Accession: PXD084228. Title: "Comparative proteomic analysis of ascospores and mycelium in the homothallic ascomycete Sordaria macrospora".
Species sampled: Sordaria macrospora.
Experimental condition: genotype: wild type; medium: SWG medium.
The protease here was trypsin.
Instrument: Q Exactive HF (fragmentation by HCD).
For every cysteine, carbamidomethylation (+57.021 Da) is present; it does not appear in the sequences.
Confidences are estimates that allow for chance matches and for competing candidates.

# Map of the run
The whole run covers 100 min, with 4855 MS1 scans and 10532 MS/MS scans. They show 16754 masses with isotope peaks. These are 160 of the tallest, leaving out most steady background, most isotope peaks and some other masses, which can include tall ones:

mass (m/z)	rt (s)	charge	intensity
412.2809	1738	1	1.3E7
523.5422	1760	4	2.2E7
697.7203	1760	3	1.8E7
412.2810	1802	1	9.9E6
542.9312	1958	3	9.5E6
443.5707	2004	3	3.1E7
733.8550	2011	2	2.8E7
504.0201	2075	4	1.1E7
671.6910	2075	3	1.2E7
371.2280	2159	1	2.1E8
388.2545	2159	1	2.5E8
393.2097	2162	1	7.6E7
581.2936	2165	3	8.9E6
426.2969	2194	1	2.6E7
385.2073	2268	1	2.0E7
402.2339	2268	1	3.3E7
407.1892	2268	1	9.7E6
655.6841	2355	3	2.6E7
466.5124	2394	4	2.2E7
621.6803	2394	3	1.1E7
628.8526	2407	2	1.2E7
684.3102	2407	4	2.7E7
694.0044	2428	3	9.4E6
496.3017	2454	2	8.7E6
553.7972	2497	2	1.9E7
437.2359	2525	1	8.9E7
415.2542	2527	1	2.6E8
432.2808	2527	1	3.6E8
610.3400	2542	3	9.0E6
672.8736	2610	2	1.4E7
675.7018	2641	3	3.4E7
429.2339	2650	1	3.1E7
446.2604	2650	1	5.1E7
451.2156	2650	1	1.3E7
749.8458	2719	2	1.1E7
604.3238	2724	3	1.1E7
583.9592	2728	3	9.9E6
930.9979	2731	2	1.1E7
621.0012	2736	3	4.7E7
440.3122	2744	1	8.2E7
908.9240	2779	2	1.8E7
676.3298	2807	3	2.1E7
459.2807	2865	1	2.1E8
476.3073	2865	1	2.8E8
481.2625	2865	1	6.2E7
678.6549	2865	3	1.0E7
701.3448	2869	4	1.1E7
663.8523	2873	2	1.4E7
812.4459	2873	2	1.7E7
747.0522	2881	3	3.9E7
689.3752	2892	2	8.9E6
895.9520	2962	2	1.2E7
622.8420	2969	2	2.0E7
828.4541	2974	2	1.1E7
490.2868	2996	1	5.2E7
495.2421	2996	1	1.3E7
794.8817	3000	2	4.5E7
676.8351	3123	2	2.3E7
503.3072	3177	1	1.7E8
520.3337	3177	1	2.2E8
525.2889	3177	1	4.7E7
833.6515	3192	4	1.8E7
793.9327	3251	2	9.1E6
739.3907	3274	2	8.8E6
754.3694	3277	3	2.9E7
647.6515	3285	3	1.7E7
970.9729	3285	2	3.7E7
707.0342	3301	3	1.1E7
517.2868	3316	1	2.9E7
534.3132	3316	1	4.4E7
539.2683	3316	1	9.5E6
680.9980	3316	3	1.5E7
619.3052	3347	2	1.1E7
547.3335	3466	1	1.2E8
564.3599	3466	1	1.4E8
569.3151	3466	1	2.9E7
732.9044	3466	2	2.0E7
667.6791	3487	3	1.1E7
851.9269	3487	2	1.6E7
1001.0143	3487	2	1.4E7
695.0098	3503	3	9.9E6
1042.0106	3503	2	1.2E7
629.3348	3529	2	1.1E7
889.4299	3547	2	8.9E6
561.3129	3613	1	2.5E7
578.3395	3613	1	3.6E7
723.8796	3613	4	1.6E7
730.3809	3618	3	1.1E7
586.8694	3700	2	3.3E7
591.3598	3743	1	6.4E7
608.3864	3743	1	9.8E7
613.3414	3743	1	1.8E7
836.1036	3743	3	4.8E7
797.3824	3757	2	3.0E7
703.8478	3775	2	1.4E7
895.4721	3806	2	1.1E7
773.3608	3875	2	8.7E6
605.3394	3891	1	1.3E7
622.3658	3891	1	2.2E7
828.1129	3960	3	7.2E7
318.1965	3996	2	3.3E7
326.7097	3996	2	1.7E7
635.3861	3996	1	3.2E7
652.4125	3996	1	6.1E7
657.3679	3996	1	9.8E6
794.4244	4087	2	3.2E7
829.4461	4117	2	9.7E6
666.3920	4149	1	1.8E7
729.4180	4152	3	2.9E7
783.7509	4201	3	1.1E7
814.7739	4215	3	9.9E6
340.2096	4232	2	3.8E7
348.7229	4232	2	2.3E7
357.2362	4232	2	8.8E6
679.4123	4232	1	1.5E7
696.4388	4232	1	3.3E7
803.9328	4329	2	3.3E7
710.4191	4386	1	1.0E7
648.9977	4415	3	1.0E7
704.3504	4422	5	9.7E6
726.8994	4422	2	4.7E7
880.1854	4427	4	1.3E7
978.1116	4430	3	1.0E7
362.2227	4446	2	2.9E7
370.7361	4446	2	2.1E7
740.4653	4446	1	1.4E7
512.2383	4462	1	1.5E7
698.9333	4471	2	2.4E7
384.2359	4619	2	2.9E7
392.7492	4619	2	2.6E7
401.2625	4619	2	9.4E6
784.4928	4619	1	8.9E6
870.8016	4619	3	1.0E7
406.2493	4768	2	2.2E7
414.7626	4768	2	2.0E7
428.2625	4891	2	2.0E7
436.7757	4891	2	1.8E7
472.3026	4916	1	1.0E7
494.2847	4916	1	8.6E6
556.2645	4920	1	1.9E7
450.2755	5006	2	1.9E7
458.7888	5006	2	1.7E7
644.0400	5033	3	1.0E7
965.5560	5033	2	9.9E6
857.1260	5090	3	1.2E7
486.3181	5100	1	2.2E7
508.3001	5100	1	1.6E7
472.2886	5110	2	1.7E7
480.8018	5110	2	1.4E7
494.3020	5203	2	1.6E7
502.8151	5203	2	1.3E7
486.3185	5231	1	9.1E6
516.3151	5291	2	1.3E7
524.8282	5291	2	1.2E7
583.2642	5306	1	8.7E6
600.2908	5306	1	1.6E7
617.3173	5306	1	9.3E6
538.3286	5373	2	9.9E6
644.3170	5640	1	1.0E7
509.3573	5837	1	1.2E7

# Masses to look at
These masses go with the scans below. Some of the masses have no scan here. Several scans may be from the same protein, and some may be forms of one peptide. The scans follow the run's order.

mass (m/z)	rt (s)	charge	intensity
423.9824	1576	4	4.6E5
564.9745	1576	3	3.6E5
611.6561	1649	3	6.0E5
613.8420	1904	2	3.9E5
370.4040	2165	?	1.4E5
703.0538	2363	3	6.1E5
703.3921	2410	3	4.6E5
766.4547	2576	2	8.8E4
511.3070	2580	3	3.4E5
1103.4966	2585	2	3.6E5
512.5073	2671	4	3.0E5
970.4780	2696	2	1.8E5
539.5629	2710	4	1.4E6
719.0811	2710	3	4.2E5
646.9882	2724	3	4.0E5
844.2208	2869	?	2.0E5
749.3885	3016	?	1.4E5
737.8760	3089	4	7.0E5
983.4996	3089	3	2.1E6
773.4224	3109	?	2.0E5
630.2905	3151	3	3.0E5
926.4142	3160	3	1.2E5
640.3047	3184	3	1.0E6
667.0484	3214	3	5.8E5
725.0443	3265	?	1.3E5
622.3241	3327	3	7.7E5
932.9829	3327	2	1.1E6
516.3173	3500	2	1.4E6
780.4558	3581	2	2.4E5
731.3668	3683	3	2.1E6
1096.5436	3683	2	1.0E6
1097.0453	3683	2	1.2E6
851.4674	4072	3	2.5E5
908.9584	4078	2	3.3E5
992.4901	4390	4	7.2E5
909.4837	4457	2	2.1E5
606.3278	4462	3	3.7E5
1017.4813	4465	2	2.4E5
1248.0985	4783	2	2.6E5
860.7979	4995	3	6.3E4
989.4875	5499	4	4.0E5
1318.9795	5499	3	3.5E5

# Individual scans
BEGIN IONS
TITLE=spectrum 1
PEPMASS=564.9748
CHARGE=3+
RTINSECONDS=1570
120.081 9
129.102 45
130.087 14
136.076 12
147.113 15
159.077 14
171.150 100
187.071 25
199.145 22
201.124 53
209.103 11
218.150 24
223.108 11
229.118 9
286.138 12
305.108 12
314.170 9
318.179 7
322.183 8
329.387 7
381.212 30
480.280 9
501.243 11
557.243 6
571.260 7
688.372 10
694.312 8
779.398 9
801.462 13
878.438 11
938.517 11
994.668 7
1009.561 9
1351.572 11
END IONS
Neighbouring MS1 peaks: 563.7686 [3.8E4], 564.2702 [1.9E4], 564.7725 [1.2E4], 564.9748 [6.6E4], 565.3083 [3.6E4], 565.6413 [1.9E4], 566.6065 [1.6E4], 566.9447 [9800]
Explained peaks: [(129.10, "y1-H2O"), (130.09, "y1-NH3"), (136.08, "imm. Y"), (147.11, "y1"), (159.08, "internal-DA-CO"), (171.15, "a2"), (187.07, "internal-DA"), (199.15, "b2"), (201.12, "y2-NH3"), (209.10, "internal-AH"), (218.15, "y2"), (286.14, "internal-VDA"), (314.17, "b3"), (381.21, "y3"), (480.28, "y4"), (688.37, "y6"), (801.46, "y7"), (938.52, "y8"), (1009.56, "y9")]
ID: VVDALGEAHIAHVYAK
Chance of being right: 0.99
Alternatives: none found

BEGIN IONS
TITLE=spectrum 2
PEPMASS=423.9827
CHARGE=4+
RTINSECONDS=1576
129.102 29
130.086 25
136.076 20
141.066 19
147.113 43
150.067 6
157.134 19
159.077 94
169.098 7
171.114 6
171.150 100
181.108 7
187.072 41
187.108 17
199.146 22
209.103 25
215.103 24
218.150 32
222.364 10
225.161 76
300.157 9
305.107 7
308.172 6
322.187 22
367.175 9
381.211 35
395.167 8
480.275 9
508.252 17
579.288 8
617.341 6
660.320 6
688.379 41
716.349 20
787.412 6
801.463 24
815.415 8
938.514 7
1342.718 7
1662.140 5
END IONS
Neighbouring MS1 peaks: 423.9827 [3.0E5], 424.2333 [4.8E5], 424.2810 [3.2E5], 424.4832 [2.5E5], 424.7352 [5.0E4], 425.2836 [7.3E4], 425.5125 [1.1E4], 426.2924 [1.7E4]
The same neutral mass as scan 1, at another charge and at about the same time. Recurring here: scan 1's b2, y1, y2, y3, y6, y7 and y8.
Explained peaks: [(129.10, "y1-H2O"), (130.09, "y1-NH3"), (136.08, "imm. Y"), (147.11, "y1"), (159.08, "internal-DA-CO"), (171.11, "internal-LG"), (171.15, "a2"), (181.11, "internal-AH-CO"), (187.07, "internal-DA"), (187.11, "internal-VD-CO"), (199.15, "b2"), (209.10, "internal-AH"), (215.10, "internal-VD"), (218.15, "y2"), (300.16, "internal-DAL"), (308.17, "internal-AHV"), (322.19, "internal-AHI"), (381.21, "y3"), (395.17, "internal-GEAH"), (617.34, "y5"), (688.38, "y6"), (801.46, "y7"), (938.51, "y8")]
ID: VVDALGEAHIAHVYAK
Chance of being right: 0.99
Alternatives: none found

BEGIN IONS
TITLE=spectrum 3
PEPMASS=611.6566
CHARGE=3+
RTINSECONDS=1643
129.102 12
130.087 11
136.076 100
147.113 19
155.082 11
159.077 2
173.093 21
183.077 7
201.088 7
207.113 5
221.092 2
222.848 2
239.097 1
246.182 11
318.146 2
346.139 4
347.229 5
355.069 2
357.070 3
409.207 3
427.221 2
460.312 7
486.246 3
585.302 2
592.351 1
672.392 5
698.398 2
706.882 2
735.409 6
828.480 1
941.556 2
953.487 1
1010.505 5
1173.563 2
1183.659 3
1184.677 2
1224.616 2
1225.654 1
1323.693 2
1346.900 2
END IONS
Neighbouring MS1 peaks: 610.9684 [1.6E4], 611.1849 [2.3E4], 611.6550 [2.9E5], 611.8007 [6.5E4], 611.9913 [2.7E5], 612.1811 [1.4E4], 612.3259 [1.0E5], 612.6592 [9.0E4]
Explained peaks: [(129.10, "y1-H2O"), (130.09, "y1-NH3"), (136.08, "imm. Y"), (147.11, "y1"), (159.08, "internal-GT"), (173.09, "a2"), (183.08, "b2-H2O"), (201.09, "b2"), (221.09, "internal-YG"), (246.18, "y2"), (346.14, "b3-H2O"), (347.23, "y3"), (427.22, "internal-PDLT"), (460.31, "y4"), (592.35, "y10 2+"), (672.39, "y6"), (735.41, "y13 2+")]
ID: EAYGTQNQLRPDLTVK
Chance of being right: 0.99
Alternatives: none found

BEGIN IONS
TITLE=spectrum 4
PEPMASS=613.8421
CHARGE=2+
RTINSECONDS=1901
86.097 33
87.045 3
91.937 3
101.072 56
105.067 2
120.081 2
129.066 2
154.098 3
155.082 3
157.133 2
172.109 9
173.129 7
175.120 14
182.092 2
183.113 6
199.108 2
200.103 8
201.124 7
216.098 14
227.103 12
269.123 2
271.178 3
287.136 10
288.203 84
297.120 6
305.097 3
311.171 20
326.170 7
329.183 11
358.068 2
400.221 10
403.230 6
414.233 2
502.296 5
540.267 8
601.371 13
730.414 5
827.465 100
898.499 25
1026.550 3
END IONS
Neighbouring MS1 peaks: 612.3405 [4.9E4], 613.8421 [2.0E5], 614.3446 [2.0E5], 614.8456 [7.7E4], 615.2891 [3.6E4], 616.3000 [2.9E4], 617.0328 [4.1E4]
Explained peaks: [(86.10, "imm. L/I"), (101.07, "imm. Q"), (172.11, "internal-QA-CO"), (173.13, "a2"), (175.12, "y1"), (183.11, "b2-H2O"), (199.11, "internal-PE-CO"), (200.10, "internal-QA"), (201.12, "b2"), (216.10, "internal-SQ"), (227.10, "internal-PE"), (269.12, "internal-SQA-H2O"), (271.18, "y2-NH3"), (287.14, "internal-SQA"), (288.20, "y2"), (311.17, "b3-H2O"), (326.17, "internal-PEV"), (329.18, "b3"), (400.22, "b4"), (403.23, "y3"), (414.23, "y7 2+"), (502.30, "y4"), (540.27, "internal-PEVVD"), (601.37, "y5"), (730.41, "y6"), (827.47, "y7"), (898.50, "y8"), (1026.55, "y9")]
ID: LSQAPEVVDIR
Chance of being right: 0.99
Alternatives: none found

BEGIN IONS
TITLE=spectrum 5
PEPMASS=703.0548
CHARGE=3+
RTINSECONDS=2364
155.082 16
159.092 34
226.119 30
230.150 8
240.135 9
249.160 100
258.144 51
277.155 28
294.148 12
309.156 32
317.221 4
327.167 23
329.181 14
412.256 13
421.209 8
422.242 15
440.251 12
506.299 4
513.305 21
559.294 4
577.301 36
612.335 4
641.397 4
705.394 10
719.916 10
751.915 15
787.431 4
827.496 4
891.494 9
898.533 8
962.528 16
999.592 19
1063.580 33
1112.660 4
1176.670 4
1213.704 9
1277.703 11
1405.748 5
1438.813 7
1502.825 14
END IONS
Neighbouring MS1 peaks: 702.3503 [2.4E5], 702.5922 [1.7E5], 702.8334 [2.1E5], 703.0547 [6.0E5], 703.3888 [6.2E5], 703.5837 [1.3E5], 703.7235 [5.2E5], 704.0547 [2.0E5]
Explained peaks: [(155.08, "internal-PG"), (226.12, "internal-APG"), (230.15, "y2-CH4SO"), (240.14, "internal-LSG-H2O"), (249.16, "a2"), (258.14, "internal-LSG"), (277.16, "b2"), (294.15, "y2"), (327.17, "internal-PGAT"), (329.18, "internal-SGLA"), (412.26, "internal-SVKP"), (421.21, "b4"), (440.25, "internal-PGATI"), (513.31, "y5-CH4SO"), (559.29, "y5-H2O"), (577.30, "y5"), (641.40, "y6-CH4SO"), (705.39, "y6"), (719.92, "y15-CH4SO 2+"), (751.92, "y15 2+"), (787.43, "y16 2+"), (827.50, "y8-CH4SO"), (891.49, "y8"), (898.53, "y9-CH4SO"), (962.53, "y9"), (1063.58, "y10"), (1112.66, "y11-CH4SO"), (1176.67, "y11"), (1277.70, "y12"), (1405.75, "y14"), (1502.83, "y15")]
ID: YLSGLAPGATITASVKPSVM[Oxidation]K
Chance of being right: 0.99
Alternatives: none found

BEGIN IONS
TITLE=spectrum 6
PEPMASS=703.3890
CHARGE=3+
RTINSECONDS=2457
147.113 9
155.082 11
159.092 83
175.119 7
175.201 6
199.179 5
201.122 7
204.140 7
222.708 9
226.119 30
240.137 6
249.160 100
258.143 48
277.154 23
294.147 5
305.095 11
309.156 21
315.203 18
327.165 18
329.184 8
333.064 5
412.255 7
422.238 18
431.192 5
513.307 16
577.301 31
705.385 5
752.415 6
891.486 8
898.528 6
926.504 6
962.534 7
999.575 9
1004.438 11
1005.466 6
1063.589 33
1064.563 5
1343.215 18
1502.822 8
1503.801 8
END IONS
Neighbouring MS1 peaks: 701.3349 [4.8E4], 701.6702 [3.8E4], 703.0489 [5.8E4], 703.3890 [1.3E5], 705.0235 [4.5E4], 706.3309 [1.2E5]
Explained peaks: [(147.11, "y1"), (226.12, "internal-APG"), (249.16, "a2"), (258.14, "internal-LSG"), (277.15, "b2"), (294.15, "y2"), (315.20, "internal-SVK"), (327.17, "internal-PGAT"), (329.18, "internal-SGLA"), (412.26, "internal-SVKP"), (431.19, "internal-PSVM[Oxidation]"), (577.30, "y5"), (891.49, "y8"), (962.53, "y9"), (1063.59, "y10"), (1502.82, "y15")]
ID: YLSGLAPGATITASVKPSVM[Oxidation]K at M+1
Chance of being right: 0.90
Alternatives: none found

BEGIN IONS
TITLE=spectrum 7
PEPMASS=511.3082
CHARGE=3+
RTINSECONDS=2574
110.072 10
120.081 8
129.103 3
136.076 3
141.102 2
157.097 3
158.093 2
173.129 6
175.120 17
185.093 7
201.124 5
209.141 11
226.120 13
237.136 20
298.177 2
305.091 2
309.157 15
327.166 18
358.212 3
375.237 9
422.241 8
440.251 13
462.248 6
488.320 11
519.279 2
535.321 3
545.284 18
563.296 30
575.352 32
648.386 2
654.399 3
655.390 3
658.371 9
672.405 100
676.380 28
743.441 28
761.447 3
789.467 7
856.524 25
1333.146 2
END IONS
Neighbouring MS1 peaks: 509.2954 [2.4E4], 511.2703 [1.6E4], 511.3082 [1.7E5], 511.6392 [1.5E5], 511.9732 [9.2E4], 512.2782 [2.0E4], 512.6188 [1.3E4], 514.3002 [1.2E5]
Explained peaks: [(110.07, "imm. H"), (157.10, "internal-PS-CO"), (158.09, "y1-NH3"), (173.13, "internal-SL-CO"), (175.12, "y1"), (185.09, "internal-PS"), (201.12, "internal-SL"), (209.14, "a2"), (226.12, "internal-PQ"), (237.14, "b2"), (298.18, "internal-PSL"), (309.16, "internal-PQT-H2O"), (327.17, "internal-PQT"), (358.21, "y3-NH3"), (375.24, "y3"), (422.24, "b8-NH3 2+"), (440.25, "internal-PQTL"), (462.25, "b4"), (488.32, "y4"), (545.28, "b5-H2O"), (563.30, "b5"), (575.35, "y5"), (648.39, "y12 2+"), (654.40, "y6-H2O"), (658.37, "b6-H2O"), (672.41, "y6"), (676.38, "b6"), (743.44, "y7"), (789.47, "b7"), (856.52, "y8")]
ID: HVPQTLLAPSLSLR
Chance of being right: 0.90
Alternatives: none found

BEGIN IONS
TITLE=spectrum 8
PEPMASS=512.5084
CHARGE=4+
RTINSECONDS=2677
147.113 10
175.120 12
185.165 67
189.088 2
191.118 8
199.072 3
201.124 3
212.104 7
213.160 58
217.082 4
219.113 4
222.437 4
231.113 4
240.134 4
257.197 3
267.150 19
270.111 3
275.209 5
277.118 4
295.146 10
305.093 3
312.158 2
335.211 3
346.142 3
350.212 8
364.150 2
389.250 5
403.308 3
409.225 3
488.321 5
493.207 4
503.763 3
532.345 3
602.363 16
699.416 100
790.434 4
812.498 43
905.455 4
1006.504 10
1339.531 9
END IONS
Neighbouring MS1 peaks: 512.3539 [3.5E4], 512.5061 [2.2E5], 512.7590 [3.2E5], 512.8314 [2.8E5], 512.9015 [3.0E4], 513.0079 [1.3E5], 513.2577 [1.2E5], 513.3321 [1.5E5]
Explained peaks: [(147.11, "y1"), (257.20, "y2-H2O"), (267.15, "a2"), (275.21, "y2"), (295.15, "b2"), (403.31, "y3"), (493.21, "b4-H2O"), (503.76, "y8 2+"), (532.35, "y4"), (790.43, "y6"), (905.46, "y7"), (1006.50, "y8")]
ID: FFESLAQFATDEEEKKK
Chance of being right: 0.99
Alternatives: none found

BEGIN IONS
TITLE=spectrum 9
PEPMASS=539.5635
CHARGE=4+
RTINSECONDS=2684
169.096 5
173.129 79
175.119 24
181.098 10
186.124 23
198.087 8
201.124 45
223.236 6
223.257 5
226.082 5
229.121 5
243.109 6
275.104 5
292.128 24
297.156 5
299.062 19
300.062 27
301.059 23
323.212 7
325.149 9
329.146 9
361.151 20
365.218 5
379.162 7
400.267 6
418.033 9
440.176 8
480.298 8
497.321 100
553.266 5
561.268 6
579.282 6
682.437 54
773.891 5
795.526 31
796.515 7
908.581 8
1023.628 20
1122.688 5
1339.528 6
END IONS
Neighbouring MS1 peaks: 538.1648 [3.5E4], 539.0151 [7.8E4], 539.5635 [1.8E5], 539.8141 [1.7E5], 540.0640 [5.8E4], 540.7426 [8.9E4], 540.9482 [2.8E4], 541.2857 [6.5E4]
Explained peaks: [(173.13, "a2"), (175.12, "y1"), (186.12, "internal-GK"), (201.12, "b2"), (229.12, "internal-DI"), (243.11, "internal-QN"), (292.13, "internal-YQ"), (329.15, "internal-NVD"), (361.15, "internal-YQS-H2O"), (379.16, "internal-YQS"), (400.27, "y3"), (480.30, "y4-NH3"), (497.32, "y4"), (561.27, "b5-H2O"), (579.28, "b5"), (682.44, "y6"), (795.53, "y7"), (1023.63, "y9"), (1122.69, "y10")]
ID: TVYQSLVQNVDILGKPPKR
Chance of being right: 0.99
Alternatives: none found

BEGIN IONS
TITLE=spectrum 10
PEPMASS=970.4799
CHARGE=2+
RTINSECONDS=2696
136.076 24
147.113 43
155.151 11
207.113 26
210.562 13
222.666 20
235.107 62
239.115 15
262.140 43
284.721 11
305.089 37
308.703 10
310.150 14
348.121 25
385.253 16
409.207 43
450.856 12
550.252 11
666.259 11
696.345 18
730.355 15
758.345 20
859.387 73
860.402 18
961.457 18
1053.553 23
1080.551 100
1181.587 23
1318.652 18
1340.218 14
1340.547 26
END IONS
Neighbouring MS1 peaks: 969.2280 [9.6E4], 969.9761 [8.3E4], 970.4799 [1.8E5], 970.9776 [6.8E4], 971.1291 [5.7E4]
Explained peaks: [(136.08, "imm. Y"), (147.11, "y1"), (207.11, "a2"), (235.11, "b2"), (239.12, "internal-HT"), (262.14, "y2"), (310.15, "internal-AHT"), (409.21, "y3"), (550.25, "b5"), (696.35, "y6"), (758.35, "b7"), (859.39, "b8"), (961.46, "precursor-NH3 2+"), (1080.55, "y10"), (1181.59, "y11"), (1318.65, "y12")]
ID: YAVTDAHTPSSISSIFDK at M+1
Chance of being right: 0.99
Alternatives: none found

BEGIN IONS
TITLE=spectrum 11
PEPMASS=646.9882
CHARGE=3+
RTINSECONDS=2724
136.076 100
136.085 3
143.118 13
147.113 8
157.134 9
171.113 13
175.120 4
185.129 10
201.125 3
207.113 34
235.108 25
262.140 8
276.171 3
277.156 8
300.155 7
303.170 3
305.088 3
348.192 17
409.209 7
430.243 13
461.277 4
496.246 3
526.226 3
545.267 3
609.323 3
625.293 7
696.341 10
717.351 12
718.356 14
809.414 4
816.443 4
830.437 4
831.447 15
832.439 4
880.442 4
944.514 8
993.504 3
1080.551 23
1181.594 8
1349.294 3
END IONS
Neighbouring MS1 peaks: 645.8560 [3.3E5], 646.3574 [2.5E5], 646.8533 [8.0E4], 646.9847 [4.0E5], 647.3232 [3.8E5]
Explained peaks: [(136.08, "imm. Y"), (143.12, "internal-AV-CO"), (147.11, "y1"), (171.11, "internal-AV"), (201.13, "internal-VT"), (207.11, "a2"), (235.11, "b2"), (262.14, "y2"), (348.19, "internal-SIF"), (409.21, "y3"), (609.32, "y5"), (1080.55, "y10"), (1181.59, "y11")]
ID: YAVTDAHTPSSISSIFDK
Chance of being right: 0.90
Alternatives: none found

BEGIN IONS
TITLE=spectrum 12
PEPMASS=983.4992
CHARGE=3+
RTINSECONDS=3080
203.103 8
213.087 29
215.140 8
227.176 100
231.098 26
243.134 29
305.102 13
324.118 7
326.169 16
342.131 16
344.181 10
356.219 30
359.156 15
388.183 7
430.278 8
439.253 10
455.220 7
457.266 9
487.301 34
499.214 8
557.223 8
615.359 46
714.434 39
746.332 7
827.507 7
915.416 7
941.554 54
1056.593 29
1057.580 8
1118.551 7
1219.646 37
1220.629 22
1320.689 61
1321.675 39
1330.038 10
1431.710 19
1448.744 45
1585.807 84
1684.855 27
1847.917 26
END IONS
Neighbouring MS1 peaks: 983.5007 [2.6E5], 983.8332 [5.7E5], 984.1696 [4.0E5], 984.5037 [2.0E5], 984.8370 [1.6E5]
Explained peaks: [(203.10, "internal-ET-CO"), (213.09, "internal-ET-H2O"), (215.14, "internal-LE-CO"), (227.18, "b2"), (231.10, "internal-ET"), (243.13, "internal-LE"), (326.17, "internal-LET-H2O"), (344.18, "internal-LET"), (356.22, "b3"), (359.16, "internal-TEQ"), (388.18, "internal-SSNV"), (430.28, "y4"), (439.25, "b4-H2O"), (457.27, "b4"), (487.30, "y5"), (615.36, "y6"), (714.43, "y7"), (827.51, "y8"), (941.55, "y9"), (1056.59, "y10"), (1219.65, "y11"), (1320.69, "y12"), (1431.71, "y13-NH3"), (1448.74, "y13"), (1585.81, "y14"), (1684.86, "y15"), (1847.92, "y16")]
ID: LLETEQSSNVYVHQTYDNLVQGGVVR
Chance of being right: 0.99
Alternatives: none found

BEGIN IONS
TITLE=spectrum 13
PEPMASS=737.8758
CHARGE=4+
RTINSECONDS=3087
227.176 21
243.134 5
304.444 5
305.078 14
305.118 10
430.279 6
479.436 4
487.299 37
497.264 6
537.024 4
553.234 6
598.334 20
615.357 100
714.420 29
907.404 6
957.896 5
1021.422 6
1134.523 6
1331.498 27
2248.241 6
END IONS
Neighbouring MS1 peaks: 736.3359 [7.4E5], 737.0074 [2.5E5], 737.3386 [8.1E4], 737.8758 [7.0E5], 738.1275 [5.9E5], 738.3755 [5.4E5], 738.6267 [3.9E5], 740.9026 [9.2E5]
Same neutral mass as scan 12, in a different charge state and at about the same time. Shared peaks include that scan's b2, y4, y5, y6 and y7.
Explained peaks: [(227.18, "b2"), (243.13, "internal-LE"), (430.28, "y4"), (487.30, "y5"), (598.33, "y6-NH3"), (615.36, "y6"), (714.42, "y7")]
ID: LLETEQSSNVYVHQTYDNLVQGGVVR
Chance of being right: 0.60
Alternatives: none of these (prob. 0.40)

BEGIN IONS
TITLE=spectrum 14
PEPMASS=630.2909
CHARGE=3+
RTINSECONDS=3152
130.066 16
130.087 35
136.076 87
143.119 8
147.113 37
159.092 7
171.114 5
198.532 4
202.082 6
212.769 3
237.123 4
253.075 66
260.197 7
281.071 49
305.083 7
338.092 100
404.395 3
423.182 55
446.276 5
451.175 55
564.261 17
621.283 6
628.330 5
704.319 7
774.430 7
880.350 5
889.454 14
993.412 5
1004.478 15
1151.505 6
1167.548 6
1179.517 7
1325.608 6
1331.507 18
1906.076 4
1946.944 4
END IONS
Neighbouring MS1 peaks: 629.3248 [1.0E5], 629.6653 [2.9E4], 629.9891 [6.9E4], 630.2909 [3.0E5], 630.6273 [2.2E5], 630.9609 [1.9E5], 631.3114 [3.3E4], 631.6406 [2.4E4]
Explained peaks: -
ID: no peptide assigned

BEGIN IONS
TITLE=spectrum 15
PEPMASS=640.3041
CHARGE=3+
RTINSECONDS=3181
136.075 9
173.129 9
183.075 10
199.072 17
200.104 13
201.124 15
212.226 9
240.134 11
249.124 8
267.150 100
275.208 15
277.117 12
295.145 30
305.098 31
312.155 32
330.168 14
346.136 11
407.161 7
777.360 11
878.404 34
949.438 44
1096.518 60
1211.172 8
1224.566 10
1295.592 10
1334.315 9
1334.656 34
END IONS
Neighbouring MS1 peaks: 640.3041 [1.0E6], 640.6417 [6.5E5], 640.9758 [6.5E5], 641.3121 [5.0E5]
Relative to scan 8, the neutral mass is about 128.11 Da lighter. Recurring here: that scan's b2 and y2. Moved by the same mass: that scan's y7 to 777.36 (y6 here), y8 to 878.40 (y7 here).
Explained peaks: [(173.13, "internal-SL-CO"), (200.10, "internal-AQ"), (201.12, "internal-SL"), (249.12, "internal-FE-CO"), (267.15, "y4 2+"), (275.21, "y2"), (277.12, "internal-FE"), (295.15, "b2"), (777.36, "y6"), (878.40, "y7"), (949.44, "y8"), (1096.52, "y9"), (1224.57, "y10"), (1295.59, "y11")]
ID: FFESLAQFATDEEEKK
Chance of being right: 0.90
Alternatives: none found

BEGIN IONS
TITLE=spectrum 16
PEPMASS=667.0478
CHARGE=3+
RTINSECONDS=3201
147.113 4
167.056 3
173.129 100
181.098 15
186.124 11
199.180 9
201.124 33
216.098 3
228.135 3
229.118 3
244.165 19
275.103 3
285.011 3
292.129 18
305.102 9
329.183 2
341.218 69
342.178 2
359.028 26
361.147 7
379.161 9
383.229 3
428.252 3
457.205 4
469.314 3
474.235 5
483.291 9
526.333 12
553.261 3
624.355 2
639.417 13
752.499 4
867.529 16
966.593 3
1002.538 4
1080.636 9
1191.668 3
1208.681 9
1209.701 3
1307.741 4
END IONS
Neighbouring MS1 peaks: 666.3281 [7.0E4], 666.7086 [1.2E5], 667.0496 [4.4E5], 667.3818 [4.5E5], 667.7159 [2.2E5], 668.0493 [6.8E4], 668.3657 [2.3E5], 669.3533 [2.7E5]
Against scan 9, this peptide measures about 156.10 Da lighter. Recurring here: scan 9's b2. Shifted by that mass: scan 9's y3 to 244.17 (y2 here), y4 to 341.22 (y3 here), y6 to 526.33 (y5 here), y7 to 639.42 (y6 here), y9 to 867.53 (y8 here).
Explained peaks: [(147.11, "y1"), (173.13, "a2"), (186.12, "internal-GK"), (201.12, "b2"), (216.10, "internal-QS"), (228.14, "internal-VQ"), (229.12, "internal-DI"), (244.17, "y2"), (292.13, "internal-YQ"), (329.18, "internal-QSL"), (341.22, "y3"), (342.18, "internal-VQN"), (361.15, "internal-YQS-H2O"), (379.16, "internal-YQS"), (428.25, "internal-QSLV"), (457.21, "internal-QNVD"), (469.31, "y4"), (474.24, "b4-H2O"), (526.33, "y5"), (639.42, "y6"), (752.50, "y7"), (867.53, "y8"), (966.59, "y9"), (1080.64, "y10"), (1191.67, "y11-NH3"), (1208.68, "y11")]
ID: TVYQSLVQNVDILGKPPK
Chance of being right: 0.99
Alternatives: none found

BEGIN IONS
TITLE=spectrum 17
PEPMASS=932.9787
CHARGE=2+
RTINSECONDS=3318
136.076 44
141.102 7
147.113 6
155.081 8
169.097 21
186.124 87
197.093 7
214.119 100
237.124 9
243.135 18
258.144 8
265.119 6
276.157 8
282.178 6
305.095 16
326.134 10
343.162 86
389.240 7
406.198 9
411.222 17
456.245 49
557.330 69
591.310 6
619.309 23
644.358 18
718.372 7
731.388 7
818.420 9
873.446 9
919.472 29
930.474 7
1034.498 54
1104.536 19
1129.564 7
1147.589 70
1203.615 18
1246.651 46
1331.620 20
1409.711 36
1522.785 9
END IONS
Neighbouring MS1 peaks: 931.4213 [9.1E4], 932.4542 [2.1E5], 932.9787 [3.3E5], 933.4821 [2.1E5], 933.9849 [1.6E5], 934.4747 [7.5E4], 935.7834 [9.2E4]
Explained peaks: [(136.08, "imm. Y"), (141.10, "internal-PA-CO"), (147.11, "y1"), (169.10, "internal-PA"), (186.12, "a2"), (197.09, "b2-NH3"), (214.12, "b2"), (243.14, "internal-EL"), (258.14, "y2-H2O"), (276.16, "y2"), (326.13, "b3-NH3"), (343.16, "b3"), (389.24, "y3"), (406.20, "internal-ELY"), (411.22, "internal-PALE"), (456.25, "b4"), (557.33, "y5"), (591.31, "a5"), (619.31, "b5"), (644.36, "y6"), (718.37, "b6"), (731.39, "y7"), (818.42, "y8"), (919.47, "y9"), (1034.50, "y10"), (1129.56, "y11-H2O"), (1147.59, "y11"), (1246.65, "y12"), (1409.71, "y13"), (1522.79, "y14")]
ID: NVELYVLDTSSSPALEK
Chance of being right: 0.99
Alternatives: none found

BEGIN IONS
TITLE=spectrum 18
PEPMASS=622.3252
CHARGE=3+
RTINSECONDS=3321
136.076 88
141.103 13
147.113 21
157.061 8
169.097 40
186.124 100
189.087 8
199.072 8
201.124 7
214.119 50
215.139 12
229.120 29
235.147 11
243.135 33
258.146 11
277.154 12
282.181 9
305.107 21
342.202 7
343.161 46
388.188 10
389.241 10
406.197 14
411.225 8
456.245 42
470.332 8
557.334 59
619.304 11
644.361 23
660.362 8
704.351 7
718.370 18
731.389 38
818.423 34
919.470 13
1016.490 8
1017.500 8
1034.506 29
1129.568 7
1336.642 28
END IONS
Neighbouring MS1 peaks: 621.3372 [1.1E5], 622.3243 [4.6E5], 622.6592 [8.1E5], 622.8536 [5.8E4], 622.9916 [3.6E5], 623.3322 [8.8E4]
The same neutral mass as scan 17, in a different charge state and at about the same time. Shared peaks include that scan's y1, y3, y5, y6, y7, y8, y9 and y10.
Explained peaks: [(136.08, "imm. Y"), (141.10, "internal-PA-CO"), (147.11, "y1"), (169.10, "internal-PA"), (186.12, "a2"), (189.09, "internal-TS"), (201.12, "internal-VE-CO"), (214.12, "b2"), (215.14, "internal-EL-CO"), (229.12, "internal-VE"), (243.14, "internal-EL"), (258.15, "y2-H2O"), (277.15, "internal-LY"), (282.18, "internal-PAL"), (342.20, "internal-VEL"), (343.16, "b3"), (388.19, "internal-ELY-H2O"), (389.24, "y3"), (406.20, "internal-ELY"), (411.23, "internal-PALE"), (456.25, "b4"), (557.33, "y5"), (619.30, "b5"), (644.36, "y6"), (718.37, "b6"), (731.39, "y7"), (818.42, "y8"), (919.47, "y9"), (1016.49, "y10-H2O"), (1017.50, "y10-H2O isotope"), (1034.51, "y10"), (1129.57, "y11-H2O")]
ID: NVELYVLDTSSSPALEK
Chance of being right: 0.99
Alternatives: none found

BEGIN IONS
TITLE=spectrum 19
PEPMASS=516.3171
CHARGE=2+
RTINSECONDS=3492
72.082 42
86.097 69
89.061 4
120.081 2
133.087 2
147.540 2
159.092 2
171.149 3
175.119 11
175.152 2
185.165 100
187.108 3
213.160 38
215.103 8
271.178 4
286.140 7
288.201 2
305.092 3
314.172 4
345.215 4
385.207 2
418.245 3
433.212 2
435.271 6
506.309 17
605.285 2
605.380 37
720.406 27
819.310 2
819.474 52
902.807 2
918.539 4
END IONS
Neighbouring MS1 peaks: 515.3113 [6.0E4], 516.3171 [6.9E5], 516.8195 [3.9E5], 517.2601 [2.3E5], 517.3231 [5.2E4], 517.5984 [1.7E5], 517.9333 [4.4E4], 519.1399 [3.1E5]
Explained peaks: [(72.08, "imm. V"), (86.10, "imm. L/I"), (120.08, "imm. F"), (175.12, "y1"), (185.17, "a2"), (187.11, "internal-VD-CO"), (213.16, "b2"), (215.10, "internal-VD"), (271.18, "y2-NH3"), (286.14, "internal-DVA"), (288.20, "y2"), (314.17, "internal-VVD"), (385.21, "internal-VDVA"), (418.25, "y3-NH3"), (433.21, "internal-DVAF"), (435.27, "y3"), (506.31, "y4"), (605.38, "y5"), (720.41, "y6"), (819.47, "y7"), (918.54, "y8")]
ID: LVVDVAFLR
Chance of being right: 0.99
Alternatives: none found

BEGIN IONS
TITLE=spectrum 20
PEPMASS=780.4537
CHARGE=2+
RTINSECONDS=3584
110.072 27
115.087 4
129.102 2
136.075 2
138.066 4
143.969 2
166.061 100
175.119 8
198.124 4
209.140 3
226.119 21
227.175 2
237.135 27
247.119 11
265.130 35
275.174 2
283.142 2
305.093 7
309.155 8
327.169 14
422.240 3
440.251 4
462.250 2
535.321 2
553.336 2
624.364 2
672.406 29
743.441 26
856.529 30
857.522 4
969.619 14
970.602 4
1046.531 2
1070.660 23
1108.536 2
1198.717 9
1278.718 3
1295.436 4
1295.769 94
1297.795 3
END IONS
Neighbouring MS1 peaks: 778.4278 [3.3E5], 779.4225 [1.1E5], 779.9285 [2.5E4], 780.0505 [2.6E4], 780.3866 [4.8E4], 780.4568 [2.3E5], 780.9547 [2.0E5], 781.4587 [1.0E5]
Against scan 7, this peptide measures about 27.99 Da heavier. Shared peaks include that scan's y1, y6, y7 and y8. Shifted by that mass: scan 7's b2 to 265.13.
Explained peaks: [(110.07, "imm. H"), (138.07, "a1"), (166.06, "b1"), (175.12, "y1"), (198.12, "internal-PQ-CO"), (226.12, "internal-PQ"), (227.18, "internal-LL"), (237.14, "a2"), (247.12, "b2-H2O"), (265.13, "b2"), (309.16, "internal-PQT-H2O"), (327.17, "internal-PQT"), (440.25, "internal-PQTL"), (553.34, "internal-PQTLL"), (672.41, "y6"), (743.44, "y7"), (856.53, "y8"), (969.62, "y9"), (1070.66, "y10"), (1198.72, "y11"), (1295.77, "y12")]
ID: [Formyl]-HVPQTLLAPSLSLR
Chance of being right: 0.90
Alternatives: none found

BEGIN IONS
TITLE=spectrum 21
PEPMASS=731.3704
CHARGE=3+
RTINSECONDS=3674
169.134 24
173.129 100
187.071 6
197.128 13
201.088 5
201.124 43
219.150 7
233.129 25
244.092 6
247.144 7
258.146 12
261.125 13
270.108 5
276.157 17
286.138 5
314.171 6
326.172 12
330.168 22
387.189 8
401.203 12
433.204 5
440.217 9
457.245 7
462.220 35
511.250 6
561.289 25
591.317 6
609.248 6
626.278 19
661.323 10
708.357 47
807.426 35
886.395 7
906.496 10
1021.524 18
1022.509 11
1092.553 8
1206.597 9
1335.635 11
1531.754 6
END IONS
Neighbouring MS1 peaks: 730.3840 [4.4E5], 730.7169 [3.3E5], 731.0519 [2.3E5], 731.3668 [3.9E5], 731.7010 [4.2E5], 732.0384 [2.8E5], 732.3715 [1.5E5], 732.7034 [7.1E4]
Explained peaks: [(169.13, "internal-PV-CO"), (173.13, "a2"), (187.07, "internal-AD"), (197.13, "internal-PV"), (201.09, "internal-EA"), (201.12, "b2"), (219.15, "internal-VF-CO"), (233.13, "internal-PY-CO"), (244.09, "internal-EN"), (247.14, "internal-VF"), (258.15, "y2-H2O"), (261.13, "internal-PY"), (276.16, "y2"), (286.14, "internal-ADV"), (314.17, "internal-IEA"), (326.17, "internal-PVE"), (330.17, "b3"), (387.19, "y3-H2O"), (401.20, "b4"), (440.22, "internal-PVEN"), (457.25, "internal-PYPV"), (462.22, "y4"), (511.25, "internal-PVENA"), (561.29, "y5"), (626.28, "internal-PVENAD"), (661.32, "b6"), (708.36, "y6"), (807.43, "y7"), (906.50, "y8"), (1021.52, "y9"), (1092.55, "y10"), (1206.60, "y11"), (1335.64, "y12"), (1531.75, "y14")]
ID: SIEAPYPVENADVVFVGEEK
Chance of being right: 0.90
Alternatives: none found

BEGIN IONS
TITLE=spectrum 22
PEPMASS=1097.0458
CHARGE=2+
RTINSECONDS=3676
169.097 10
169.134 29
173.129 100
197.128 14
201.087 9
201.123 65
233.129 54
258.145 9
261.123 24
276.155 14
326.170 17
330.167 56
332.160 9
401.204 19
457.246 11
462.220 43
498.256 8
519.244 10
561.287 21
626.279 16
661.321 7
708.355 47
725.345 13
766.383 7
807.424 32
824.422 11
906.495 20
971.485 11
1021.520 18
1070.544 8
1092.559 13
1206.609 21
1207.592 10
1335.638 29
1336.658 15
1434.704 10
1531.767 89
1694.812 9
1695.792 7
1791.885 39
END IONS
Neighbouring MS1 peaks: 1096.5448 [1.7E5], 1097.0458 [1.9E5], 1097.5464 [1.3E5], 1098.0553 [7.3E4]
Explained peaks: [(169.10, "internal-AP"), (169.13, "internal-PV-CO"), (173.13, "a2"), (197.13, "internal-PV"), (201.09, "internal-EA"), (201.12, "b2"), (233.13, "internal-PY-CO"), (258.15, "y2-H2O"), (261.12, "internal-PY"), (276.16, "y2"), (326.17, "internal-PVE"), (330.17, "b3"), (332.16, "internal-APY"), (401.20, "b4"), (457.25, "internal-PYPV"), (462.22, "y4"), (498.26, "b5"), (561.29, "y5"), (626.28, "internal-PVENAD"), (661.32, "b6"), (708.36, "y6"), (766.38, "y14 2+"), (807.42, "y7"), (906.50, "y8"), (1021.52, "y9"), (1092.56, "y10"), (1206.61, "y11"), (1335.64, "y12"), (1434.70, "y13"), (1531.77, "y14"), (1694.81, "y15"), (1791.89, "y16")]
ID: SIEAPYPVENADVVFVGEEK at M+1
Chance of being right: 0.99
Alternatives: none found

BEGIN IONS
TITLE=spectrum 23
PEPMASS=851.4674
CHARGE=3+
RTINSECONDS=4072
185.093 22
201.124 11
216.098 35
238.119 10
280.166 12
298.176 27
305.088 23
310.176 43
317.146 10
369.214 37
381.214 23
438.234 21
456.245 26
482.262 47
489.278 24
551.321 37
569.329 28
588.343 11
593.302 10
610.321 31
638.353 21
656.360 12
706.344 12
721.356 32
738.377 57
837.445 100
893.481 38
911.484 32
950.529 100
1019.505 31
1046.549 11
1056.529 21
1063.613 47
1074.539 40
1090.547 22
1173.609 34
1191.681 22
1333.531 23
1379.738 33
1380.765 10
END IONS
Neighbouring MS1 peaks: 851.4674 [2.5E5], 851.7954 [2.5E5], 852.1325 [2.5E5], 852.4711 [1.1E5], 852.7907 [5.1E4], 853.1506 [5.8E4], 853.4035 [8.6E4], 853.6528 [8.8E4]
Explained peaks: [(185.09, "b2"), (201.12, "internal-SL"), (216.10, "internal-SQ"), (280.17, "b3-H2O"), (298.18, "b3"), (310.18, "y2"), (317.15, "internal-TSQ"), (369.21, "b4"), (381.21, "y3"), (438.23, "b5-H2O"), (456.25, "b5"), (482.26, "y4"), (551.32, "b6-H2O"), (569.33, "b6"), (610.32, "y5"), (638.35, "b7-H2O"), (656.36, "b7"), (721.36, "y6-NH3"), (738.38, "y6"), (837.45, "y7"), (893.48, "b10-H2O"), (911.48, "b10"), (950.53, "y8"), (1046.55, "a11"), (1056.53, "b11-H2O"), (1063.61, "y9"), (1074.54, "b11"), (1173.61, "b12"), (1191.68, "y10")]
ID: PSLASISGPTYVTSQLLVQQTAYK
Chance of being right: 0.90
Alternatives: none found

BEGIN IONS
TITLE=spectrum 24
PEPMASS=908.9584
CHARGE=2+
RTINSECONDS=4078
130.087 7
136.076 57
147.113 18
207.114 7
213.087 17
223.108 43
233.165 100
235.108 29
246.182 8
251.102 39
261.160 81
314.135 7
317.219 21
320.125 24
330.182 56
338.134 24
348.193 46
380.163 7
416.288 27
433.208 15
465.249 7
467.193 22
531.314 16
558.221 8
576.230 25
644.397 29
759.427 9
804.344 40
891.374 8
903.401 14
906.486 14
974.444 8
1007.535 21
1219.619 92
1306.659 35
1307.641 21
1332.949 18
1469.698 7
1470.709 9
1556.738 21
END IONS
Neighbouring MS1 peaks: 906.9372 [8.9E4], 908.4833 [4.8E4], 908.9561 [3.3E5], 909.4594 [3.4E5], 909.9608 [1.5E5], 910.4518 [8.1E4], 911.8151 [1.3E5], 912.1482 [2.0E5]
Explained peaks: [(130.09, "y1-NH3"), (136.08, "imm. Y"), (147.11, "y1"), (207.11, "internal-FS-CO"), (213.09, "internal-PD"), (223.11, "internal-SY-CO"), (233.17, "a2"), (235.11, "internal-FS"), (246.18, "y2"), (251.10, "internal-SY"), (261.16, "b2"), (314.14, "internal-PDT"), (317.22, "y3"), (320.13, "internal-SYS-H2O"), (330.18, "b3-H2O"), (338.13, "internal-SYS"), (348.19, "b3"), (416.29, "y4"), (531.31, "y5"), (576.23, "internal-PDTFD"), (644.40, "y6"), (759.43, "y7"), (906.49, "y8"), (1007.54, "y9"), (1219.62, "y11"), (1306.66, "y12"), (1469.70, "y13"), (1470.71, "y13 isotope"), (1556.74, "y14")]
ID: IFSYSPDTFDLDVAVK
Chance of being right: 0.99
Alternatives: none found

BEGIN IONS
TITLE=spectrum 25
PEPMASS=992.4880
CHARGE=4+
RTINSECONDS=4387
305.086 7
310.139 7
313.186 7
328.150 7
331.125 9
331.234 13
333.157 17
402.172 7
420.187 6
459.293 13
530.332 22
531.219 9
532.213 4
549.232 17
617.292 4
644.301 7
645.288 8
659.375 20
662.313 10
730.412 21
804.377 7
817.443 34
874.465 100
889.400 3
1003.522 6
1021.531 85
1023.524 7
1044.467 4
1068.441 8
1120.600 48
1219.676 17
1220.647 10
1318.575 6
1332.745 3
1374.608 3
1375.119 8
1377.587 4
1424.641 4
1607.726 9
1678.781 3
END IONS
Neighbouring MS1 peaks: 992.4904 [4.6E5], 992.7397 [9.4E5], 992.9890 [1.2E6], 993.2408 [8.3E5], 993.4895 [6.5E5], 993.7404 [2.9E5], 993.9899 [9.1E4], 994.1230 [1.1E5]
Explained peaks: [(310.14, "internal-PET-H2O"), (313.19, "internal-AQL"), (328.15, "internal-PET"), (331.13, "internal-NSE"), (331.23, "y3"), (333.16, "b3"), (402.17, "b4-H2O"), (420.19, "b4"), (459.29, "y4"), (530.33, "y5"), (531.22, "b5-H2O"), (532.21, "b5-NH3"), (549.23, "b5"), (644.30, "b6-H2O"), (645.29, "b6-NH3"), (659.38, "y6"), (662.31, "b6"), (730.41, "y7"), (817.44, "y8"), (874.47, "y9"), (889.40, "b9-H2O"), (1003.52, "y10-H2O"), (1021.53, "y10"), (1120.60, "y11"), (1219.68, "y12"), (1332.75, "y13")]
ID: AFNSELGTSYAPFEYHGHEAPETVLVVFGSAEAQLAK
Chance of being right: 0.90
Alternatives: none found

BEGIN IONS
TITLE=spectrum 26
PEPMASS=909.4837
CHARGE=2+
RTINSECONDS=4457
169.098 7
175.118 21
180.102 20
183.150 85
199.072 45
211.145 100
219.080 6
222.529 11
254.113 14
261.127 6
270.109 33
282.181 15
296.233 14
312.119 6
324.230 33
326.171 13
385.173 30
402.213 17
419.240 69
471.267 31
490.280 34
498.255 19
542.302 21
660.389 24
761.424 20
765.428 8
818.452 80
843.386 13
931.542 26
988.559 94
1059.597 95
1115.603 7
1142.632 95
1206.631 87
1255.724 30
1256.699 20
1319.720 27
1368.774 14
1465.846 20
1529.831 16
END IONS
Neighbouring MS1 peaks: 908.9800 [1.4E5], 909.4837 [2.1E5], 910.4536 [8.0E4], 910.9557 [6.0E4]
Explained peaks: [(169.10, "internal-AP"), (175.12, "y1"), (183.15, "internal-PL-CO"), (199.07, "b2-H2O"), (211.15, "internal-PL"), (219.08, "internal-M[Oxidation]A"), (261.13, "internal-IM[Oxidation]"), (270.11, "b3-H2O"), (282.18, "internal-APL"), (324.23, "internal-PLI"), (385.17, "b4"), (402.21, "y3-NH3"), (419.24, "y3"), (471.27, "internal-PLIM[Oxidation]"), (490.28, "y4"), (498.26, "b5"), (542.30, "internal-PLIM[Oxidation]A"), (660.39, "y6"), (761.42, "y7"), (765.43, "y15 2+"), (818.45, "y8"), (931.54, "y9"), (988.56, "y10"), (1059.60, "y11"), (1142.63, "y12-CH4SO"), (1206.63, "y12"), (1255.72, "y13-CH4SO"), (1319.72, "y13"), (1465.85, "y15-CH4SO"), (1529.83, "y15")]
ID: DTAPLIM[Oxidation]AGLGTGLAPFR at M+1
Chance of being right: 0.99
Alternatives: none found

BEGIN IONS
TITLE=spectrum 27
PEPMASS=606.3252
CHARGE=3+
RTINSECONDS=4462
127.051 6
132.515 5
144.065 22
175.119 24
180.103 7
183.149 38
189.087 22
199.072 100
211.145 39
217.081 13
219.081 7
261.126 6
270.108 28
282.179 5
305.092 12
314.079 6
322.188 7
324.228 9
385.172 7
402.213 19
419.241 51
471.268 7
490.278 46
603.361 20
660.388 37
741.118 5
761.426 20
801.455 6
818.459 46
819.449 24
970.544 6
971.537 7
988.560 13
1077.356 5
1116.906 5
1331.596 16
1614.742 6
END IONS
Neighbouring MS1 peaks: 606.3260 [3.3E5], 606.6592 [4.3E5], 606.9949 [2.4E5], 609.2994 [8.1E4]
Explained peaks: [(175.12, "y1"), (183.15, "internal-PL-CO"), (189.09, "a2"), (199.07, "b2-H2O"), (211.15, "internal-PL"), (217.08, "b2"), (219.08, "internal-M[Oxidation]A"), (261.13, "internal-IM[Oxidation]"), (270.11, "b3-H2O"), (282.18, "internal-APL"), (322.19, "y2"), (324.23, "internal-PLI"), (385.17, "b4"), (402.21, "y3-NH3"), (419.24, "y3"), (490.28, "y4"), (603.36, "y5"), (660.39, "y6"), (761.43, "y7"), (818.46, "y8"), (970.54, "y10-H2O"), (971.54, "y10-NH3"), (988.56, "y10")]
ID: DTAPLIM[Oxidation]AGLGTGLAPFR
Chance of being right: 0.99
Alternatives: none found

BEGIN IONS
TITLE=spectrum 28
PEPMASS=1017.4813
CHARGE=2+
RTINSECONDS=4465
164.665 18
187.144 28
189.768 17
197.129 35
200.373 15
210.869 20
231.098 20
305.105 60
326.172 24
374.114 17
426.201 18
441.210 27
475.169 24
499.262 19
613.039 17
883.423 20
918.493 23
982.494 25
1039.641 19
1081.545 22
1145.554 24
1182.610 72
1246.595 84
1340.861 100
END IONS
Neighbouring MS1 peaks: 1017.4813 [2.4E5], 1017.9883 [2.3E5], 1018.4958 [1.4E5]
Explained peaks: [(187.14, "a2"), (197.13, "b2-H2O"), (326.17, "b3-H2O"), (441.21, "y3"), (475.17, "internal-TEED"), (883.42, "y7"), (918.49, "y8-CH4SO"), (982.49, "y8"), (1145.55, "y9"), (1182.61, "y10-CH4SO"), (1246.60, "y10")]
ID: LTEEDTVTYVDVLDM[Oxidation]FK
Chance of being right: 0.90
Alternatives: none found

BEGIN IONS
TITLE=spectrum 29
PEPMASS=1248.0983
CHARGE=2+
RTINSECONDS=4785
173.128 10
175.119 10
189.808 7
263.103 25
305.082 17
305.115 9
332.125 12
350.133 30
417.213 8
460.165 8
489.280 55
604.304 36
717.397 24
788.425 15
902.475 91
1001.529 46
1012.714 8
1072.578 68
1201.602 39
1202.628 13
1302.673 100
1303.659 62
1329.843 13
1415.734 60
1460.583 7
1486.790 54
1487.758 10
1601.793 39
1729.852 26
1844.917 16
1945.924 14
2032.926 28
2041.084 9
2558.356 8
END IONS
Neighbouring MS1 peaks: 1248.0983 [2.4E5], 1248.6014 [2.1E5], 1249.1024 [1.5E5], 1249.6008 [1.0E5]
Explained peaks: [(175.12, "y1"), (263.10, "b2"), (332.13, "b3-H2O"), (350.13, "b3"), (460.17, "internal-TDQD"), (489.28, "y4"), (604.30, "y5"), (717.40, "y6"), (788.43, "y7"), (902.48, "y8"), (1001.53, "y9"), (1072.58, "y10"), (1201.60, "y11"), (1302.67, "y12"), (1415.73, "y13"), (1486.79, "y14"), (1601.79, "y15"), (1729.85, "y16"), (1844.92, "y17"), (1945.92, "y18")]
ID: FDSLSTDQDALTEAVNALDQSVR
Chance of being right: 0.99
Alternatives: none found

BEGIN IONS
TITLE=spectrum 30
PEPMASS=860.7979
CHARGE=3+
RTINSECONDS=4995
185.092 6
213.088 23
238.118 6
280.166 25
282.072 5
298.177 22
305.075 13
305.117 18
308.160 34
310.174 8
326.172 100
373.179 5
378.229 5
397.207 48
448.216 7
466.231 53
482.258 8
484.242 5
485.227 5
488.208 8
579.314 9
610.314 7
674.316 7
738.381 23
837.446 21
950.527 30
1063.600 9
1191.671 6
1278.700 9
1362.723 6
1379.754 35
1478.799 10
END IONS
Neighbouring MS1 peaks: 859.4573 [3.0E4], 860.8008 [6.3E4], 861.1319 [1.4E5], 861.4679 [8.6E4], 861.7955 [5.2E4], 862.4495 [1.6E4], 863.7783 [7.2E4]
Relative to scan 23, the neutral mass is about 27.99 Da heavier. Shared peaks include that scan's y2, y4, y5, y6, y7, y8, y9 and y10. Shifted by that mass: that scan's b2 to 213.09, b3 to 326.17, b4 to 397.21, b5 to 484.24.
Explained peaks: [(185.09, "a2"), (213.09, "b2"), (298.18, "a3"), (308.16, "b3-H2O"), (310.17, "y2"), (326.17, "b3"), (397.21, "b4"), (466.23, "b5-H2O"), (482.26, "y4"), (484.24, "b5"), (579.31, "b6-H2O"), (610.31, "y5"), (738.38, "y6"), (837.45, "y7"), (950.53, "y8"), (1063.60, "y9"), (1191.67, "y10"), (1278.70, "y11"), (1362.72, "y12-NH3"), (1379.75, "y12"), (1478.80, "y13")]
ID: [Formyl]-PSLASISGPTYVTSQLLVQQTAYK
Chance of being right: 0.90
Alternatives: none found

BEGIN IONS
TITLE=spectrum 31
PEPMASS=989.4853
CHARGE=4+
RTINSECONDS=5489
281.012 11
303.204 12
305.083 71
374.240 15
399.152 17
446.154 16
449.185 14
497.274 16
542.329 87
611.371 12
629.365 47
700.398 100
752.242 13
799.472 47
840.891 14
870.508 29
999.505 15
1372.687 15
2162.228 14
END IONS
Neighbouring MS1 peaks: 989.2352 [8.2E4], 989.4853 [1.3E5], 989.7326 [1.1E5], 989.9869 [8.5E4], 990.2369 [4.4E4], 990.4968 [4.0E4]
Explained peaks: [(303.20, "y3"), (374.24, "y4"), (399.15, "b4-H2O"), (449.19, "internal-FWD"), (542.33, "y6"), (629.37, "y7"), (700.40, "y8"), (799.47, "y9"), (870.51, "y10"), (1372.69, "y15")]
ID: GETEPVAFTLAAVEEAQQYVFWDVDNSSAVASPAAVGK at M+1
Chance of being right: 0.50
Alternatives: GETEPVAFTLAAVEEAQQYVFWDVDN[Deamidated]SSAVASPAAVGK (prob. 0.05); none of these (prob. 0.45)

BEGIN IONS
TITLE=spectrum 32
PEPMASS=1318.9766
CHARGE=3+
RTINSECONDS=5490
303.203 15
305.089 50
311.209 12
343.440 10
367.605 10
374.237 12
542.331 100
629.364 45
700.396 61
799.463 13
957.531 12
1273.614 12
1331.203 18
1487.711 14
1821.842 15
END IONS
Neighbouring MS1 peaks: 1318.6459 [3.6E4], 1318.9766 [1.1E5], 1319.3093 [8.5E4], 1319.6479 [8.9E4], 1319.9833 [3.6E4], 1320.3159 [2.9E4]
Explained peaks: [(303.20, "y3"), (374.24, "y4"), (542.33, "y6"), (629.36, "y7"), (700.40, "y8"), (799.46, "y9"), (957.53, "y11"), (1273.61, "y14"), (1487.71, "y16")]
ID: GETEPVAFTLAAVEEAQQYVFWDVDNSSAVASPAAVGK at M+1
Chance of being right: 0.50
Alternatives: none of these (prob. 0.50)

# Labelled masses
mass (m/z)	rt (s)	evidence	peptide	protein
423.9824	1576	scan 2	VVDALGEAHIAHVYAK	assimilatory sulfite reductase (NADPH) (A0A8S8ZWQ2)
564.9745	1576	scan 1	VVDALGEAHIAHVYAK	assimilatory sulfite reductase (NADPH) (A0A8S8ZWQ2)
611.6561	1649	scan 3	EAYGTQNQLRPDLTVK	assimilatory sulfite reductase (NADPH) (A0A8S8ZWQ2)
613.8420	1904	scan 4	LSQAPEVVDIR	assimilatory sulfite reductase (NADPH) (A0A8S8ZWQ2)
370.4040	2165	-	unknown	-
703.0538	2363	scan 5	YLSGLAPGATITASVKPSVM[Oxidation]K	assimilatory sulfite reductase (NADPH) (A0A8S8ZWQ2)
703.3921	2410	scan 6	YLSGLAPGATITASVKPSVM[Oxidation]K at M+1	assimilatory sulfite reductase (NADPH) (A0A8S8ZWQ2)
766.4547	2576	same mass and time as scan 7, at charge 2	HVPQTLLAPSLSLR	assimilatory sulfite reductase (NADPH) (A0A8S8ZWQ2)
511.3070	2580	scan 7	HVPQTLLAPSLSLR	assimilatory sulfite reductase (NADPH) (A0A8S8ZWQ2)
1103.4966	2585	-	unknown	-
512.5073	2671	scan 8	FFESLAQFATDEEEKKK	assimilatory sulfite reductase (NADPH) (A0A8S8ZWQ2)
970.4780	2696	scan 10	YAVTDAHTPSSISSIFDK at M+1	assimilatory sulfite reductase (NADPH) (A0A8S8ZWQ2)
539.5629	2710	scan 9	TVYQSLVQNVDILGKPPKR	assimilatory sulfite reductase (NADPH) (A0A8S8ZWQ2)
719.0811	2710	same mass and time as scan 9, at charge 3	TVYQSLVQNVDILGKPPKR	assimilatory sulfite reductase (NADPH) (A0A8S8ZWQ2)
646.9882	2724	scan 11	YAVTDAHTPSSISSIFDK	assimilatory sulfite reductase (NADPH) (A0A8S8ZWQ2)
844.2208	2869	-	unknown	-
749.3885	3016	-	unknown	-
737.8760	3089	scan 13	LLETEQSSNVYVHQTYDNLVQGGVVR (uncertain)	assimilatory sulfite reductase (NADPH) (A0A8S8ZWQ2), if the peptide is right
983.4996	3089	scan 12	LLETEQSSNVYVHQTYDNLVQGGVVR	assimilatory sulfite reductase (NADPH) (A0A8S8ZWQ2)
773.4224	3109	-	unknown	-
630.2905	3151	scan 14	unknown	-
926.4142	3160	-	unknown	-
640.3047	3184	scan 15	FFESLAQFATDEEEKK	assimilatory sulfite reductase (NADPH) (A0A8S8ZWQ2)
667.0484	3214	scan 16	TVYQSLVQNVDILGKPPK	assimilatory sulfite reductase (NADPH) (A0A8S8ZWQ2)
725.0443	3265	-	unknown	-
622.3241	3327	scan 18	NVELYVLDTSSSPALEK	assimilatory sulfite reductase (NADPH) (A0A8S8ZWQ2)
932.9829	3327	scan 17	NVELYVLDTSSSPALEK	assimilatory sulfite reductase (NADPH) (A0A8S8ZWQ2)
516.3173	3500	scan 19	LVVDVAFLR	assimilatory sulfite reductase (NADPH) (A0A8S8ZWQ2)
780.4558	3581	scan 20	[Formyl]-HVPQTLLAPSLSLR	assimilatory sulfite reductase (NADPH) (A0A8S8ZWQ2)
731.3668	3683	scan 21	SIEAPYPVENADVVFVGEEK	assimilatory sulfite reductase (NADPH) (A0A8S8ZWQ2)
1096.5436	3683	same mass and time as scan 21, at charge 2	SIEAPYPVENADVVFVGEEK	assimilatory sulfite reductase (NADPH) (A0A8S8ZWQ2)
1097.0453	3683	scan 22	SIEAPYPVENADVVFVGEEK at M+1	assimilatory sulfite reductase (NADPH) (A0A8S8ZWQ2)
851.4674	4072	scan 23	PSLASISGPTYVTSQLLVQQTAYK	assimilatory sulfite reductase (NADPH) (A0A8S8ZWQ2)
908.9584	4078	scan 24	IFSYSPDTFDLDVAVK	assimilatory sulfite reductase (NADPH) (A0A8S8ZWQ2)
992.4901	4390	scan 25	AFNSELGTSYAPFEYHGHEAPETVLVVFGSAEAQLAK	assimilatory sulfite reductase (NADPH) (A0A8S8ZWQ2)
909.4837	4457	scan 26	DTAPLIM[Oxidation]AGLGTGLAPFR at M+1	assimilatory sulfite reductase (NADPH) (A0A8S8ZWQ2)
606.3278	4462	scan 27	DTAPLIM[Oxidation]AGLGTGLAPFR	assimilatory sulfite reductase (NADPH) (A0A8S8ZWQ2)
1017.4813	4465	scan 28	LTEEDTVTYVDVLDM[Oxidation]FK	assimilatory sulfite reductase (NADPH) (A0A8S8ZWQ2)
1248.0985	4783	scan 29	FDSLSTDQDALTEAVNALDQSVR	assimilatory sulfite reductase (NADPH) (A0A8S8ZWQ2)
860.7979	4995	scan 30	[Formyl]-PSLASISGPTYVTSQLLVQQTAYK	assimilatory sulfite reductase (NADPH) (A0A8S8ZWQ2)
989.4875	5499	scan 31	GETEPVAFTLAAVEEAQQYVFWDVDNSSAVASPAAVGK at M+1 (uncertain)	assimilatory sulfite reductase (NADPH) (A0A8S8ZWQ2), if the peptide is right
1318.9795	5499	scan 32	GETEPVAFTLAAVEEAQQYVFWDVDNSSAVASPAAVGK at M+1 (uncertain)	assimilatory sulfite reductase (NADPH) (A0A8S8ZWQ2), if the peptide is right

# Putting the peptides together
- Scans 1, 2, 3, 4, 5, 6, 7, 8, 9, 10, 11, 12, 15, 16, 17, 18, 19, 20, 21, 22, 23, 24, 25, 26, 27, 28, 29 and 30: 20 peptides of assimilatory sulfite reductase (NADPH) (SMACR_00661, A0A8S8ZWQ2). These scans cover residues 2-25, 30-45, 90-103, 196-211, 235-271, 346-374, 417-442, 451-470, 515-531, 535-543, 552-574, 629-644, 726-761, 777-793, 851-871 and 876-893 of its 1030 residues. Scans 13, 31 and 32 may belong here too.